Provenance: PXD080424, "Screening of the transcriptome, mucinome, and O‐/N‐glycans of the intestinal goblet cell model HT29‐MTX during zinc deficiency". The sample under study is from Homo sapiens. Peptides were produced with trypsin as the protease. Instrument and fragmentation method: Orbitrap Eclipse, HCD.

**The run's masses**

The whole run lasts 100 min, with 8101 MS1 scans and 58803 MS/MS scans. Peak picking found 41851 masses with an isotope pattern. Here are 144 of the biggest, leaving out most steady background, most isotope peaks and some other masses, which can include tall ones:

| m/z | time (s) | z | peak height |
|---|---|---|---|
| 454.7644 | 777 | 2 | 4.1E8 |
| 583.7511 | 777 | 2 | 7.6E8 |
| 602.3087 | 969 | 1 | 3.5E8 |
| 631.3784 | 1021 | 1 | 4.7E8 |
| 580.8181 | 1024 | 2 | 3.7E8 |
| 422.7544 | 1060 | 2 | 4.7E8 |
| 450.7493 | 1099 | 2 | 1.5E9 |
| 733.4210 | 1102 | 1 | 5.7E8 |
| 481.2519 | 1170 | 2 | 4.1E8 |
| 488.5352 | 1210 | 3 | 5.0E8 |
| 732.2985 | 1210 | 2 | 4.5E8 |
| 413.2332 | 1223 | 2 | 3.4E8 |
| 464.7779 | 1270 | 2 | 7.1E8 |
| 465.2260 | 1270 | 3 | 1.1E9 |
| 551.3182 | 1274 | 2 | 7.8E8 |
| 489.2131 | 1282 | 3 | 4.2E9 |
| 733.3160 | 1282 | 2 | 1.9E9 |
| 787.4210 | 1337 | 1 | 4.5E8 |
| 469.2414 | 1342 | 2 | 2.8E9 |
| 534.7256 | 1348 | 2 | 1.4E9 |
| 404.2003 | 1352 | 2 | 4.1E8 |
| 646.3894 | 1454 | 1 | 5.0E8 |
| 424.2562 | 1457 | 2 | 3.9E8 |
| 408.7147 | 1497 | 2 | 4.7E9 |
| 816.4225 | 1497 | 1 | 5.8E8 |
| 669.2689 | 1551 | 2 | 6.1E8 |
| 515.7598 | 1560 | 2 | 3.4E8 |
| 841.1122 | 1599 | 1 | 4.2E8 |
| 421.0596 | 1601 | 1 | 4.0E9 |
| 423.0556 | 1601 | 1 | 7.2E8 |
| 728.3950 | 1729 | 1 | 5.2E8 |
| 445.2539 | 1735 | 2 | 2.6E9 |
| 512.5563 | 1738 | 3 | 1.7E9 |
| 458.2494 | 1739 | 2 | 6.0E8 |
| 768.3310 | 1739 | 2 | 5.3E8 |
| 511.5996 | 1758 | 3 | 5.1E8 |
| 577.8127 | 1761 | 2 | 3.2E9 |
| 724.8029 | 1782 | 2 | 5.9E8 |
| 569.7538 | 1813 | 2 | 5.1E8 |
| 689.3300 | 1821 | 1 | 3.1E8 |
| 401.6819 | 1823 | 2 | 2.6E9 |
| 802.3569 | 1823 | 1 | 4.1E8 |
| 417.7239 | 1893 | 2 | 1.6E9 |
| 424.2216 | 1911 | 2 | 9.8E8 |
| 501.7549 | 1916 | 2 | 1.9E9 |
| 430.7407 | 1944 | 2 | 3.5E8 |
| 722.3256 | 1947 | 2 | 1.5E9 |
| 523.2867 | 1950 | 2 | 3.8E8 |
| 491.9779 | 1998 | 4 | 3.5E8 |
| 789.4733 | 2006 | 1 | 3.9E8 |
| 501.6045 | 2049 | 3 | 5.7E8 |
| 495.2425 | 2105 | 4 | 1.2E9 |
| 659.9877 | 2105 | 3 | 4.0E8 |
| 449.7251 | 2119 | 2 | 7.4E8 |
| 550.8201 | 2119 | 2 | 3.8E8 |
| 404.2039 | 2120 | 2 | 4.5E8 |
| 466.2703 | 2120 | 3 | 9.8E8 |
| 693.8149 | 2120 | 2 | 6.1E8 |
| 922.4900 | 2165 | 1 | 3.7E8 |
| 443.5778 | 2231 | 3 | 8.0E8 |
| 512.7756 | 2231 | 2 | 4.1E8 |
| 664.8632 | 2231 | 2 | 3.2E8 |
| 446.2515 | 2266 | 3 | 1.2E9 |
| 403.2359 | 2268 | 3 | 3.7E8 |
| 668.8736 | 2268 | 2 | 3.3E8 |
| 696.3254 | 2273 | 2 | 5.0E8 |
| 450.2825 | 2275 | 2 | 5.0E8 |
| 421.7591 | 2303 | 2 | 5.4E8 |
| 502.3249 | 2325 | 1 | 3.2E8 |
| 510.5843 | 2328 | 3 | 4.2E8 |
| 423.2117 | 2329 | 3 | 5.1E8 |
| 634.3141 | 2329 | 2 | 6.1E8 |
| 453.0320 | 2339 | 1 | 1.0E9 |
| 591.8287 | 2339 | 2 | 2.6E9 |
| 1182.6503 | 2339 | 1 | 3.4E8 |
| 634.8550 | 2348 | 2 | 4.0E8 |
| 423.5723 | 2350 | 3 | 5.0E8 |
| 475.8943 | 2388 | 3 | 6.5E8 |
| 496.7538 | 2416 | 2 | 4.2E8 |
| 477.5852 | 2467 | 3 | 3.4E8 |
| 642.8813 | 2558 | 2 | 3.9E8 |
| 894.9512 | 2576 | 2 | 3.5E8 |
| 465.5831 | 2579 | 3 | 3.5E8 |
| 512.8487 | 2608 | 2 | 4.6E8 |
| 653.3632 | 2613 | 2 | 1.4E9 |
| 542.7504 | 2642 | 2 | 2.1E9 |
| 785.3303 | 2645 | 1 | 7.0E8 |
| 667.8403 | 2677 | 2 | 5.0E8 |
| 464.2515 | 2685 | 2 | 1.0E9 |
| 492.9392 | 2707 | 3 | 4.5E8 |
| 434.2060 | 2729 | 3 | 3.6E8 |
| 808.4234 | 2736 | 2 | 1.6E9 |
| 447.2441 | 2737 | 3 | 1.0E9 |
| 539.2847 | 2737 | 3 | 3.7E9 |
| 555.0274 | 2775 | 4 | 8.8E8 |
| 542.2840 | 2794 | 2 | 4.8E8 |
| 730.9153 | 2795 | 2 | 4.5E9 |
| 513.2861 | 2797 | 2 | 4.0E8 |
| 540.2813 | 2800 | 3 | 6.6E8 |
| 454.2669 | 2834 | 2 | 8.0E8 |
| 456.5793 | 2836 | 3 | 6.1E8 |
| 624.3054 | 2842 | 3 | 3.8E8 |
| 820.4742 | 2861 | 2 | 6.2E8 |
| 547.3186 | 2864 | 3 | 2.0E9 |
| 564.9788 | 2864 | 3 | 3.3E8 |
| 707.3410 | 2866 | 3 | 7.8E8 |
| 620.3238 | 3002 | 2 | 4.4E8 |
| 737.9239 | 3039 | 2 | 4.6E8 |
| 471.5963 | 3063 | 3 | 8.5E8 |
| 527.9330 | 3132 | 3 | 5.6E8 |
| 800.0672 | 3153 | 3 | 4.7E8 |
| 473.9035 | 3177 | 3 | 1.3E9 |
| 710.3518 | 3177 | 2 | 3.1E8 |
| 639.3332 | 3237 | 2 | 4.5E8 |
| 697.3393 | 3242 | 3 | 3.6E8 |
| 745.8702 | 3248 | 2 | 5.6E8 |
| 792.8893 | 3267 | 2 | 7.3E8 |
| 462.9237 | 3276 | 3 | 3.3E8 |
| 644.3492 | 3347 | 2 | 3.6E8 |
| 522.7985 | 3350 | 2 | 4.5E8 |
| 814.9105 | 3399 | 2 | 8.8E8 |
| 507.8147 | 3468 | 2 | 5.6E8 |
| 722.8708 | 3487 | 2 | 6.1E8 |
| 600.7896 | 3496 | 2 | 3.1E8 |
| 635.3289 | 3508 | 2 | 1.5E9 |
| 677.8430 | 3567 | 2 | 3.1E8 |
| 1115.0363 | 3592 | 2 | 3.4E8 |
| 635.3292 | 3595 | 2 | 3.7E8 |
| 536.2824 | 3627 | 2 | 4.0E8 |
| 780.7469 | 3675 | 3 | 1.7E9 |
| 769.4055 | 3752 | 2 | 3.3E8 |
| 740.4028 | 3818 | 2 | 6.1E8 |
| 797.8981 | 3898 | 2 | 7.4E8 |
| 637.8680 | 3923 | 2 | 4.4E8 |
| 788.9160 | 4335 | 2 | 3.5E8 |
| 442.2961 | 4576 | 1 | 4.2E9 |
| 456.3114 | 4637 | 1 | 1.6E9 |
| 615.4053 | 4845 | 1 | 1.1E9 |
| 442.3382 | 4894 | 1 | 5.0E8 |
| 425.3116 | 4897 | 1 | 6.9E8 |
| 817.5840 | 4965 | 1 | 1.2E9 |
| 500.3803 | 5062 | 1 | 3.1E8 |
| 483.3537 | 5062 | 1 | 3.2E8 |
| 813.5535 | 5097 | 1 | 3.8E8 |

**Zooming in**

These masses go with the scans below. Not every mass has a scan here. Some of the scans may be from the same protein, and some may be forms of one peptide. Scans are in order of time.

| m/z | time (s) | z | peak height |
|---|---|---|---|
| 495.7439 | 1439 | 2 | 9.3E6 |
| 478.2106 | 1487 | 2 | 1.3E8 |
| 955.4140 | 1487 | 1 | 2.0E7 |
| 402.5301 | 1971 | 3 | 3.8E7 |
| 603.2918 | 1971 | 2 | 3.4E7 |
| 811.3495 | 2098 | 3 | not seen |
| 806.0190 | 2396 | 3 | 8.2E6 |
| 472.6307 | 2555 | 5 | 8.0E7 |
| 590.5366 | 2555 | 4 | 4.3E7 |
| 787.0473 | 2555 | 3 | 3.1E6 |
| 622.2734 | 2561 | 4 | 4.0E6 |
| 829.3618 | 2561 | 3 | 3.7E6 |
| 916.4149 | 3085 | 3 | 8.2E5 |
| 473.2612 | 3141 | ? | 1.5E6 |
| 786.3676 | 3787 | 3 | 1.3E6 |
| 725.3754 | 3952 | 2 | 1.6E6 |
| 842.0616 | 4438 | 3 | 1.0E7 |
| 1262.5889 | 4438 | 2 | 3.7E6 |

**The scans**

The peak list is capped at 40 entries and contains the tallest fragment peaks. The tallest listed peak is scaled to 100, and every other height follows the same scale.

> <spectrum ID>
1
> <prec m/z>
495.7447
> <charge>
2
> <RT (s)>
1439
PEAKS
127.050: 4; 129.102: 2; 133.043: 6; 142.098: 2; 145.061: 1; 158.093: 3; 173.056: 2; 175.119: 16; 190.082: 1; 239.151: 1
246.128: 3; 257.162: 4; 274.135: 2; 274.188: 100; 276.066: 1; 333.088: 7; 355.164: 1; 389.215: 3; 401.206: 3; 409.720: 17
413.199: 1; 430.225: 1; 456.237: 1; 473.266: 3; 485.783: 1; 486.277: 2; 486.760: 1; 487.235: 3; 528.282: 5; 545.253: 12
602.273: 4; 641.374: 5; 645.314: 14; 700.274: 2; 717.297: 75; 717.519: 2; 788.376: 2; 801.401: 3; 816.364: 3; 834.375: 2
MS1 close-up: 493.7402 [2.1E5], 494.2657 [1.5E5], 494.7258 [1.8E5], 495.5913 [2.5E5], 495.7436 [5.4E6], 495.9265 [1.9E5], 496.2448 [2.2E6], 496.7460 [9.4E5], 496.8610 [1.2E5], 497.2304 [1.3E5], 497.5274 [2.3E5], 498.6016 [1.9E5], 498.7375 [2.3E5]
Interpretation: GDC[Carbamidomethyl]LRDVR - very high
Source protein: Mucin-5AC (MUC5AC, P98088)
Marked peaks: 175.119 (y1), 274.188 (y2), 389.215 (y3), 409.720 (y6^2), 173.056 (b2), 333.088 (b3), 602.273 (b5), 717.297 (b6), 816.364 (b7), 158.093 (y1-17), 257.162 (y2-17), 641.374 (y5-17), 801.401 (y6-17), 401.206 (y6-17^2), 700.274 (b6-17), 145.061 (a2), 788.376 (a7), 487.235 (parent-17^2), 276.066 (int DC[Carbamidomethyl]), 430.225 (int C[Carbamidomethyl]LR), 545.253 (int DC[Carbamidomethyl]LR), 133.043 (imm C(cam))

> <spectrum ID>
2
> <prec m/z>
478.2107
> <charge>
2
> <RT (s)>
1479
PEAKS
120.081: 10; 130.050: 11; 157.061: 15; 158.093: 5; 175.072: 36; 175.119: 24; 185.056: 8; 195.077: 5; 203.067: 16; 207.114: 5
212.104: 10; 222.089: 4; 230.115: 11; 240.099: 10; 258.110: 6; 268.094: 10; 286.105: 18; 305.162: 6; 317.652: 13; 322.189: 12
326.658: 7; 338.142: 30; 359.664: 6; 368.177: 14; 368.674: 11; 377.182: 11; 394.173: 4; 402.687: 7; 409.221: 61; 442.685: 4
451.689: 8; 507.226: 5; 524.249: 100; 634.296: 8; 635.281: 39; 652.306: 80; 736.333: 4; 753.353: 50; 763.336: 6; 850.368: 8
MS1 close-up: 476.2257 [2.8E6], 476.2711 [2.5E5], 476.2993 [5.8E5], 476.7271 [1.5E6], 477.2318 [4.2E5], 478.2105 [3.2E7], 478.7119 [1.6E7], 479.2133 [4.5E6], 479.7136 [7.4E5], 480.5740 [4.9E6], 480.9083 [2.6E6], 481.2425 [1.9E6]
Interpretation: DSTQDSFR - very high
Source protein: Mucin-5AC (MUC5AC, P98088)
Marked peaks: 175.119 (y1), 322.189 (y2), 409.221 (y3), 524.249 (y4), 652.306 (y5), 326.658 (y5^2), 753.353 (y6), 377.182 (y6^2), 203.067 (b2), 158.093 (y1-17), 305.162 (y2-17), 507.226 (y4-17), 634.296 (y5-18), 635.281 (y5-17), 317.652 (y5-18^2), 736.333 (y6-17), 368.177 (y6-18^2), 185.056 (b2-18), 286.105 (b3-18), 175.072 (a2), 212.104 (int TQ-18), 230.115 (int TQ), 120.081 (imm F)

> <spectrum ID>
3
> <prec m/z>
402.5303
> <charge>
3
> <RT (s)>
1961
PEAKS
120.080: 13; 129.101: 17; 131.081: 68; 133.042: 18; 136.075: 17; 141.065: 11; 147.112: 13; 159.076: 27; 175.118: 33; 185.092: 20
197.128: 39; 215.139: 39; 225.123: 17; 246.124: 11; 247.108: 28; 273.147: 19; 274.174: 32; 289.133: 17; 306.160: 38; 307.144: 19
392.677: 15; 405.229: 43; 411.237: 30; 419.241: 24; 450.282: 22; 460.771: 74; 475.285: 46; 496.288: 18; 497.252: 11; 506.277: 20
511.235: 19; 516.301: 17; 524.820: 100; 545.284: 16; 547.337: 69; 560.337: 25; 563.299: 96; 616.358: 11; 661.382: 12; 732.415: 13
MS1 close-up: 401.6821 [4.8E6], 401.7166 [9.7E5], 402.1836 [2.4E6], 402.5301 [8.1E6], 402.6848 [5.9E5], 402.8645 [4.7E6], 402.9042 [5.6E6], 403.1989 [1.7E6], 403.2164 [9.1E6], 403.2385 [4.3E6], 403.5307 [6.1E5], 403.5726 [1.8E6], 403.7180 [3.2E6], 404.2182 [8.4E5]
Interpretation: DPC[Carbamidomethyl]TANPFRK - very high
Source protein: Mucin-5AC (MUC5AC, P98088) (or a close relative)
Marked peaks: 147.112 (y1), 450.282 (y3), 547.337 (y4), 274.174 (y4^2), 661.382 (y5), 732.415 (y6), 497.252 (y8^2), 129.101 (y1-18), 185.092 (a2), 120.080 (imm F), 133.042 (imm C(cam))

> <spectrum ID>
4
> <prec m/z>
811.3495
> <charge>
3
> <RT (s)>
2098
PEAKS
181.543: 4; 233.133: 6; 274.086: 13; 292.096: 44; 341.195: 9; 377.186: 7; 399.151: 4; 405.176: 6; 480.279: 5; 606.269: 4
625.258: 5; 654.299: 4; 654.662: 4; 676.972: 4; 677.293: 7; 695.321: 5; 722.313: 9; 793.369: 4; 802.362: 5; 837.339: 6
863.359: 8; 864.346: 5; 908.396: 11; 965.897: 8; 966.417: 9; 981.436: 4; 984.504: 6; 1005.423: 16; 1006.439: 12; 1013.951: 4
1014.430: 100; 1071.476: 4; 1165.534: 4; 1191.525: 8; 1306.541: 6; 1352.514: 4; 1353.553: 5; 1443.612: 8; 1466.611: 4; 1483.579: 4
Interpretation: GSM[Oxidation]IPN[Deamidated]GESVHDSGAIC[Carbamidomethyl]TC[Carbamidomethyl]THGK - high
Source protein: Mucin-5AC (MUC5AC, P98088)
Marked peaks: 341.195 (y3), 863.359 (y7), 1191.525 (y11), 1306.541 (y12), 1443.612 (y13), 722.313 (y13^2), 908.396 (y17^2), 965.897 (y18^2), 1014.430 (y19^2), 292.096 (b3), 405.176 (b4), 1005.423 (y19-18^2), 274.086 (b3-18), 377.186 (a4), 399.151 (int PN[Deamidated]GE)

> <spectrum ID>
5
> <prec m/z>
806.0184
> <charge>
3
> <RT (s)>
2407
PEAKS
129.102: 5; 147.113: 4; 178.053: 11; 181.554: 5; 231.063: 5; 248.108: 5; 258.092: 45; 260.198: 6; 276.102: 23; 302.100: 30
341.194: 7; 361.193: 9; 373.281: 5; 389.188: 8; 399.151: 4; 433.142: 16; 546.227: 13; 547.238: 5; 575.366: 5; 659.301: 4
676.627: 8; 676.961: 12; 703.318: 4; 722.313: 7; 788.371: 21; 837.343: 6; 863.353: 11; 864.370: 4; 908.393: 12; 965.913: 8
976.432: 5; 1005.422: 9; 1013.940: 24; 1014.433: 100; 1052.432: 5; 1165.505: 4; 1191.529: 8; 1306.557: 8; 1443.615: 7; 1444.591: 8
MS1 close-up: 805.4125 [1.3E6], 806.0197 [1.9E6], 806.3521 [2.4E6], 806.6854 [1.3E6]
Compared with scan 4, this peptide measures about 15.99 Da lighter. Recurring here: that scan's y7, y11, y12, y13, y13^2, y17^2, y18^2 and y19^2. Shifted by that mass: that scan's b3 to 276.102, b4 to 389.188.
Interpretation: GSMIPN[Deamidated]GESVHDSGAIC[Carbamidomethyl]TC[Carbamidomethyl]THGK - very high
Source protein: Mucin-5AC (MUC5AC, P98088)
Marked peaks: 147.113 (y1), 341.194 (y3), 703.318 (y6), 863.353 (y7), 976.432 (y8), 1191.529 (y11), 1306.557 (y12), 1443.615 (y13), 722.313 (y13^2), 908.393 (y17^2), 965.913 (y18^2), 1014.433 (y19^2), 276.102 (b3), 389.188 (b4), 129.102 (y1-18), 1005.422 (y19-18^2), 258.092 (b3-18), 547.238 (b11-17^2), 248.108 (a3), 361.193 (a4), 302.100 (int N[Deamidated]GE), 399.151 (int PN[Deamidated]GE)

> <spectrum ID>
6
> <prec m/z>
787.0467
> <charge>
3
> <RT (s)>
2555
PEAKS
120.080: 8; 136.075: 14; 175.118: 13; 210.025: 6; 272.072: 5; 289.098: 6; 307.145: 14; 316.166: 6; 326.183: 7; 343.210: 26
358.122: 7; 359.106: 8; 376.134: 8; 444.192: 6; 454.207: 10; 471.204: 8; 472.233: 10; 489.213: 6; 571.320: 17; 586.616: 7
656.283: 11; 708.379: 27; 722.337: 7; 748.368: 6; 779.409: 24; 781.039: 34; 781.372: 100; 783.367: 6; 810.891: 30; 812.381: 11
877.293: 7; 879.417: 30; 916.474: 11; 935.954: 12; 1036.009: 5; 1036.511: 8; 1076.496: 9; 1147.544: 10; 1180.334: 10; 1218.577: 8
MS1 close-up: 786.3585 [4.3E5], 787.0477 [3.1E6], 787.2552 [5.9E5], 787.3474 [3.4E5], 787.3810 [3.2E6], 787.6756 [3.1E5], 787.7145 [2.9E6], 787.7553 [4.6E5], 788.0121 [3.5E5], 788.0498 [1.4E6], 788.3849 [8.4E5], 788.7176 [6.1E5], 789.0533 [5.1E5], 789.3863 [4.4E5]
Interpretation: QC[Carbamidomethyl]SILHGPTFAAC[Carbamidomethyl]HAHVEPAR - very high
Source protein: Mucin-5AC (MUC5AC, P98088)
Marked peaks: 175.118 (y1), 343.210 (y3), 571.320 (y5), 708.379 (y6), 779.409 (y7), 916.474 (y8), 1076.496 (y9), 1147.544 (y10), 1218.577 (y11), 810.891 (y15^2), 879.417 (y16^2), 935.954 (y17^2), 1036.009 (y19^2), 289.098 (b2), 376.134 (b3), 489.213 (b4), 722.337 (b13^2), 326.183 (y3-17), 272.072 (b2-17), 358.122 (b3-18), 359.106 (b3-17), 471.204 (b4-18), 781.039 (parent-18^3), 781.372 (parent-17^3), 120.080 (imm F), 1036.511 (y19^2+i)

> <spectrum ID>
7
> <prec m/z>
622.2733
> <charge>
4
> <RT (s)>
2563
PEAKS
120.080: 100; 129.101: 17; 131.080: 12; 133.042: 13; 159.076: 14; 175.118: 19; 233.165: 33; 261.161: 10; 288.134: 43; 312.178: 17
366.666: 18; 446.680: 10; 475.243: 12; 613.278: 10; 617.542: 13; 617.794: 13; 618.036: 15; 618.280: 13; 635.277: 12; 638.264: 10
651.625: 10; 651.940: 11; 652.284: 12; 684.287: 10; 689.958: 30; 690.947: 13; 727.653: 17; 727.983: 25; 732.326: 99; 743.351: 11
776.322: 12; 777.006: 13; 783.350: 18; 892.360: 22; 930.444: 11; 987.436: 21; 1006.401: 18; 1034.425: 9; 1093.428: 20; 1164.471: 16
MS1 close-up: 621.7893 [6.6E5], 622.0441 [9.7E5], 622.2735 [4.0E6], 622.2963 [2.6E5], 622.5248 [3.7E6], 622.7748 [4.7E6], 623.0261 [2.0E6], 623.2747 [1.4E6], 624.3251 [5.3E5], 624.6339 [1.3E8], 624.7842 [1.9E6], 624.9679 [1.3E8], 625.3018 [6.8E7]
Interpretation: GTFLDDTGKC[Carbamidomethyl]VQASNC[Carbamidomethyl]PC[Carbamidomethyl]YHR - very high
Source protein: Mucin-5AC (MUC5AC, P98088)
Marked peaks: 175.118 (y1), 312.178 (y2), 475.243 (y3), 635.277 (y4), 732.326 (y5), 366.666 (y5^2), 892.360 (y6), 446.680 (y6^2), 1006.401 (y7), 1093.428 (y8), 1164.471 (y9), 776.322 (y12^2), 613.278 (y15^3), 1034.425 (y17^2), 689.958 (y17^3), 727.653 (y18^3), 159.076 (b2), 638.264 (y10-17^2), 288.134 (b3-18), 131.080 (a2), 233.165 (int FL-28), 261.161 (int FL), 120.080 (imm F), 133.042 (imm C(cam)), 727.983 (y18^3+i)

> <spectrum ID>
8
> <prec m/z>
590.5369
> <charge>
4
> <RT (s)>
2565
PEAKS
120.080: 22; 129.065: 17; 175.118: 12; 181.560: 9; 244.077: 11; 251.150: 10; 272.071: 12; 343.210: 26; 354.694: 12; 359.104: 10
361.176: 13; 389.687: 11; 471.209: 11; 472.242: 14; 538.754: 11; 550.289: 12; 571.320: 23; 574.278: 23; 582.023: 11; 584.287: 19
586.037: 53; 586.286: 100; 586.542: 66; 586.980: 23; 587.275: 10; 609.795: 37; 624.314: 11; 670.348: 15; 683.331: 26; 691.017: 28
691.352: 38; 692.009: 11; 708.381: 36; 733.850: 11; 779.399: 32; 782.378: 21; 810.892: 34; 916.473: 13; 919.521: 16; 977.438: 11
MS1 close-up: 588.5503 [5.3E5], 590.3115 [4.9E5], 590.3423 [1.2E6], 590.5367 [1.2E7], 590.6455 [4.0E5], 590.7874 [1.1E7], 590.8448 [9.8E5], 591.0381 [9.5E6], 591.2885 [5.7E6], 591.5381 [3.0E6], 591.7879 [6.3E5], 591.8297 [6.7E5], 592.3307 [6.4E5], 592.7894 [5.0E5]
The same neutral mass as scan 6, in a different charge state and at about the same time. Shared peaks include that scan's y1, y3, y5, y6, y8 and y15^2.
Interpretation: QC[Carbamidomethyl]SILHGPTFAAC[Carbamidomethyl]HAHVEPAR - very high
Source protein: Mucin-5AC (MUC5AC, P98088)
Marked peaks: 175.118 (y1), 343.210 (y3), 571.320 (y5), 708.381 (y6), 354.694 (y6^2), 916.473 (y8), 538.754 (y9^2), 574.278 (y10^2), 609.795 (y11^2), 683.331 (y12^2), 733.850 (y13^2), 782.378 (y14^2), 810.892 (y15^2), 624.314 (y17^3), 691.017 (y19^3), 691.352 (y6-17), 272.071 (b2-17), 359.104 (b3-17), 471.209 (b4-18), 584.287 (b5-18), 361.176 (b6-18^2), 389.687 (b7-18^2), 977.438 (b9-17), 586.037 (parent-18^4), 586.286 (parent-17^4), 251.150 (int LH), 120.080 (imm F), 586.542 (parent-17^4+i)

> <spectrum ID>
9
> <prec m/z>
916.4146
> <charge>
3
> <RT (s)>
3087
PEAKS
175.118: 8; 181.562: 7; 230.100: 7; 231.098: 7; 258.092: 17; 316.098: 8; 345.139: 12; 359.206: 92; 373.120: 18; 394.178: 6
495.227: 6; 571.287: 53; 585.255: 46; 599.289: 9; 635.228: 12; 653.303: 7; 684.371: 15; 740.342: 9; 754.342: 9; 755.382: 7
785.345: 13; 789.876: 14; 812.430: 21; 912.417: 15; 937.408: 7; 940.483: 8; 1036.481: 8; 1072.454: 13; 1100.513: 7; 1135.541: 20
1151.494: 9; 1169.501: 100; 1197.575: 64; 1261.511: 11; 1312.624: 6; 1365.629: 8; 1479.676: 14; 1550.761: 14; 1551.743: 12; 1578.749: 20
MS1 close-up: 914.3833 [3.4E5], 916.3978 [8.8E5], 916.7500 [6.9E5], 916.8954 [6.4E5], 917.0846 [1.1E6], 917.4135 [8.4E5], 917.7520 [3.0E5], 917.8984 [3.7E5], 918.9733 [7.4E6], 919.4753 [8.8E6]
Interpretation: DSTQDSFRVVTENVPC[Carbamidomethyl]GTTGTTC[Carbamidomethyl]SK - very high
Source protein: Mucin-5AC (MUC5AC, P98088)
Marked peaks: 394.178 (y3), 495.227 (y4), 653.303 (y6), 754.342 (y7), 912.417 (y9), 1072.454 (y10), 1169.501 (y11), 585.255 (y11^2), 937.408 (b8), 1036.481 (b9), 1135.541 (b10), 1365.629 (b12), 1479.676 (b13), 740.342 (b13^2), 1578.749 (b14), 789.876 (b14^2), 1151.494 (y11-18), 1550.761 (a14), 231.098 (int TE), 258.092 (int PC[Carbamidomethyl])

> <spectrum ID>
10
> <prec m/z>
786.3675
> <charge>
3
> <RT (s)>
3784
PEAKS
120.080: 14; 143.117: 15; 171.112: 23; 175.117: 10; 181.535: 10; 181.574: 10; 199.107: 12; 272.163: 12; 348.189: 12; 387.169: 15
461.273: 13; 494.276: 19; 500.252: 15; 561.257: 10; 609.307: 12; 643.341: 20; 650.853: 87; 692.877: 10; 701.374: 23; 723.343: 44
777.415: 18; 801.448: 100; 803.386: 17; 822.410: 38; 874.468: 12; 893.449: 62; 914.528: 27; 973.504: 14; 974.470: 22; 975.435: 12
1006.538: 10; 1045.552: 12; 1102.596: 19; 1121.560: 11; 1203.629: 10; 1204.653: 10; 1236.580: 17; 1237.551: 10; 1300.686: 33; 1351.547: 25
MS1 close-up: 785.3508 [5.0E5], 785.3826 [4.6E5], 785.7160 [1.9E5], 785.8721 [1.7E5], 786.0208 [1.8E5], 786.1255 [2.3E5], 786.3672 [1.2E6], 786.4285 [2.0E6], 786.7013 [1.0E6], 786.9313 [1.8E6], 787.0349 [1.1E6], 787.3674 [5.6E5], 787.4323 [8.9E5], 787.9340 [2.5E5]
Interpretation: GRVC[Carbamidomethyl]GLC[Carbamidomethyl]GNFDDIAVNDFATR - very high
Source protein: Mucin-5AC (MUC5AC, P98088)
Marked peaks: 175.117 (y1), 494.276 (y4), 609.307 (y5), 723.343 (y6), 822.410 (y7), 893.449 (y8), 1006.538 (y9), 1121.560 (y10), 1236.580 (y11), 643.341 (b6), 561.257 (b10^2), 1351.547 (b12), 120.080 (imm F)
Likely also present: GLTPTGMLPSGVLSGGK [z=2] - 171.112 (b2), 272.163 (b3), 348.189 (y4), 461.273 (y5), 801.448 (y9), 914.528 (y10), 1102.596 (y12)

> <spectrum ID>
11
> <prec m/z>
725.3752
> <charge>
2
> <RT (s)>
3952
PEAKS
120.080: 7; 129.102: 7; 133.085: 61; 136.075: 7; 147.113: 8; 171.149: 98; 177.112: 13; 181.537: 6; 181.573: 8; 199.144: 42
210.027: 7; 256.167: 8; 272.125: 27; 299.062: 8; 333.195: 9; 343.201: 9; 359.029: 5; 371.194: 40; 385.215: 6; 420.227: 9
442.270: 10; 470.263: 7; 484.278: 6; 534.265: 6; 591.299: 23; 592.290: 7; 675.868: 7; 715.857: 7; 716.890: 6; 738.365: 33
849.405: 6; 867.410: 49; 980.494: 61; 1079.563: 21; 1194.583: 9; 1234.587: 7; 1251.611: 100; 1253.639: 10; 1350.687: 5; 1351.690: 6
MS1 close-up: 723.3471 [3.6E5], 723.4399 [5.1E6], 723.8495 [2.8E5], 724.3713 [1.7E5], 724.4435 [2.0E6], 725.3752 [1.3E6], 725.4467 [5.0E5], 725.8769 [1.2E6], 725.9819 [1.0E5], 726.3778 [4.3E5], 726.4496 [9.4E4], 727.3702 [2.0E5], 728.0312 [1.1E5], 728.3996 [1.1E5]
Interpretation: VVGDVLEFGNSWK - very high
Source protein: Mucin-5AC (MUC5AC, P98088)
Marked peaks: 147.113 (y1), 333.195 (y2), 420.227 (y3), 534.265 (y4), 591.299 (y5), 738.365 (y6), 867.410 (y7), 980.494 (y8), 1079.563 (y9), 1194.583 (y10), 1251.611 (y11), 1350.687 (y12), 199.144 (b2), 256.167 (b3), 371.194 (b4), 470.263 (b5), 129.102 (y1-18), 849.405 (y7-18), 1234.587 (y11-17), 171.149 (a2), 343.201 (a4), 442.270 (a5), 272.125 (int VGD), 120.080 (imm F), 1351.690 (y12+i)

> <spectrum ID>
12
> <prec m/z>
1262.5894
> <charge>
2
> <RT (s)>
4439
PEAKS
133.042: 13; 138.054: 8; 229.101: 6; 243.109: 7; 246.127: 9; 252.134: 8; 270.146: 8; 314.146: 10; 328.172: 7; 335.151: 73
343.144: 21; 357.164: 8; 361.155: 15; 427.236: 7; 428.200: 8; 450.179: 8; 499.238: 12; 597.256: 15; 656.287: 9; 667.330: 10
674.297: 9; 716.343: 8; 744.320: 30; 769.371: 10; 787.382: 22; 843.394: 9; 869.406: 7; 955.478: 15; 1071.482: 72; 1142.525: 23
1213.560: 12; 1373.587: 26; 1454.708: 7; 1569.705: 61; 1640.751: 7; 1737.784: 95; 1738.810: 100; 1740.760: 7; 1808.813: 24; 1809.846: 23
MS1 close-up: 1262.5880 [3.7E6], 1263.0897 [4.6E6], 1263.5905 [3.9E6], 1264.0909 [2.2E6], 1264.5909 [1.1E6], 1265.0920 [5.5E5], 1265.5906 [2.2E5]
Interpretation: LSC[Carbamidomethyl]IGGQAPAPVC[Carbamidomethyl]AAPMVFFDC[Carbamidomethyl]R - very high
Source protein: Mucin-5AC (MUC5AC, P98088)
Marked peaks: 335.151 (y2), 450.179 (y3), 597.256 (y4), 744.320 (y5), 843.394 (y6), 1071.482 (y8), 1142.525 (y9), 1213.560 (y10), 1373.587 (y11), 1569.705 (y13), 1640.751 (y14), 1737.784 (y15), 869.406 (y15^2), 1808.813 (y16), 361.155 (b3), 716.343 (b7), 787.382 (b8), 955.478 (b10), 343.144 (b3-18), 769.371 (b8-18), 229.101 (int PM), 243.109 (int GGQ), 314.146 (int GGQA), 328.172 (int PMV), 357.164 (int PVC[Carbamidomethyl]), 428.200 (int APVC[Carbamidomethyl]), 499.238 (int PVC[Carbamidomethyl]AA), 133.042 (imm C(cam))

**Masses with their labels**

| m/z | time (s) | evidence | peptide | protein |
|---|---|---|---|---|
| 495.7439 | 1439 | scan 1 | GDC[Carbamidomethyl]LRDVR | MUC5AC |
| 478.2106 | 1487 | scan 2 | DSTQDSFR | MUC5AC |
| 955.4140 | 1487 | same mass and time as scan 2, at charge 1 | DSTQDSFR | MUC5AC |
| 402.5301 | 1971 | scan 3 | DPC[Carbamidomethyl]TANPFRK | MUC5AC (or a close relative) |
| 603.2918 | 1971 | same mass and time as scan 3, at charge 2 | DPC[Carbamidomethyl]TANPFRK | MUC5AC (or a close relative) |
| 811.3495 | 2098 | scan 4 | GSM[Oxidation]IPN[Deamidated]GESVHDSGAIC[Carbamidomethyl]TC[Carbamidomethyl]THGK | MUC5AC |
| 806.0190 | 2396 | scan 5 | GSMIPN[Deamidated]GESVHDSGAIC[Carbamidomethyl]TC[Carbamidomethyl]THGK | MUC5AC |
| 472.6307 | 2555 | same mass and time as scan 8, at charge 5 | QC[Carbamidomethyl]SILHGPTFAAC[Carbamidomethyl]HAHVEPAR | MUC5AC |
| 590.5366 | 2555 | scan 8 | QC[Carbamidomethyl]SILHGPTFAAC[Carbamidomethyl]HAHVEPAR | MUC5AC |
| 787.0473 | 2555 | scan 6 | QC[Carbamidomethyl]SILHGPTFAAC[Carbamidomethyl]HAHVEPAR | MUC5AC |
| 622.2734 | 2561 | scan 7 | GTFLDDTGKC[Carbamidomethyl]VQASNC[Carbamidomethyl]PC[Carbamidomethyl]YHR | MUC5AC |
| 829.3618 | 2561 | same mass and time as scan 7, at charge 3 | GTFLDDTGKC[Carbamidomethyl]VQASNC[Carbamidomethyl]PC[Carbamidomethyl]YHR | MUC5AC |
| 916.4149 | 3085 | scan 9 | DSTQDSFRVVTENVPC[Carbamidomethyl]GTTGTTC[Carbamidomethyl]SK | MUC5AC |
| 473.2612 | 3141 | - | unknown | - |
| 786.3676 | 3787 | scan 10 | GRVC[Carbamidomethyl]GLC[Carbamidomethyl]GNFDDIAVNDFATR | MUC5AC |
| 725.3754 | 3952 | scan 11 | VVGDVLEFGNSWK | MUC5AC |
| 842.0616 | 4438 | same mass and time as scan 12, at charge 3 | LSC[Carbamidomethyl]IGGQAPAPVC[Carbamidomethyl]AAPMVFFDC[Carbamidomethyl]R | MUC5AC |
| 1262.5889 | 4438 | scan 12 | LSC[Carbamidomethyl]IGGQAPAPVC[Carbamidomethyl]AAPMVFFDC[Carbamidomethyl]R | MUC5AC |

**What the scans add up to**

- Scans 1, 2, 3, 4, 5, 6, 7, 8, 9, 10, 11 and 12: 10 peptides of Mucin-5AC (MUC5AC, P98088). These scans cover residues 746-812, 938-962, 1030-1050, 1054-1066, 1079-1088, 1094-1114 and 1194-1201 of its 5654 residues. 1 of the peptides could also come from a close relative.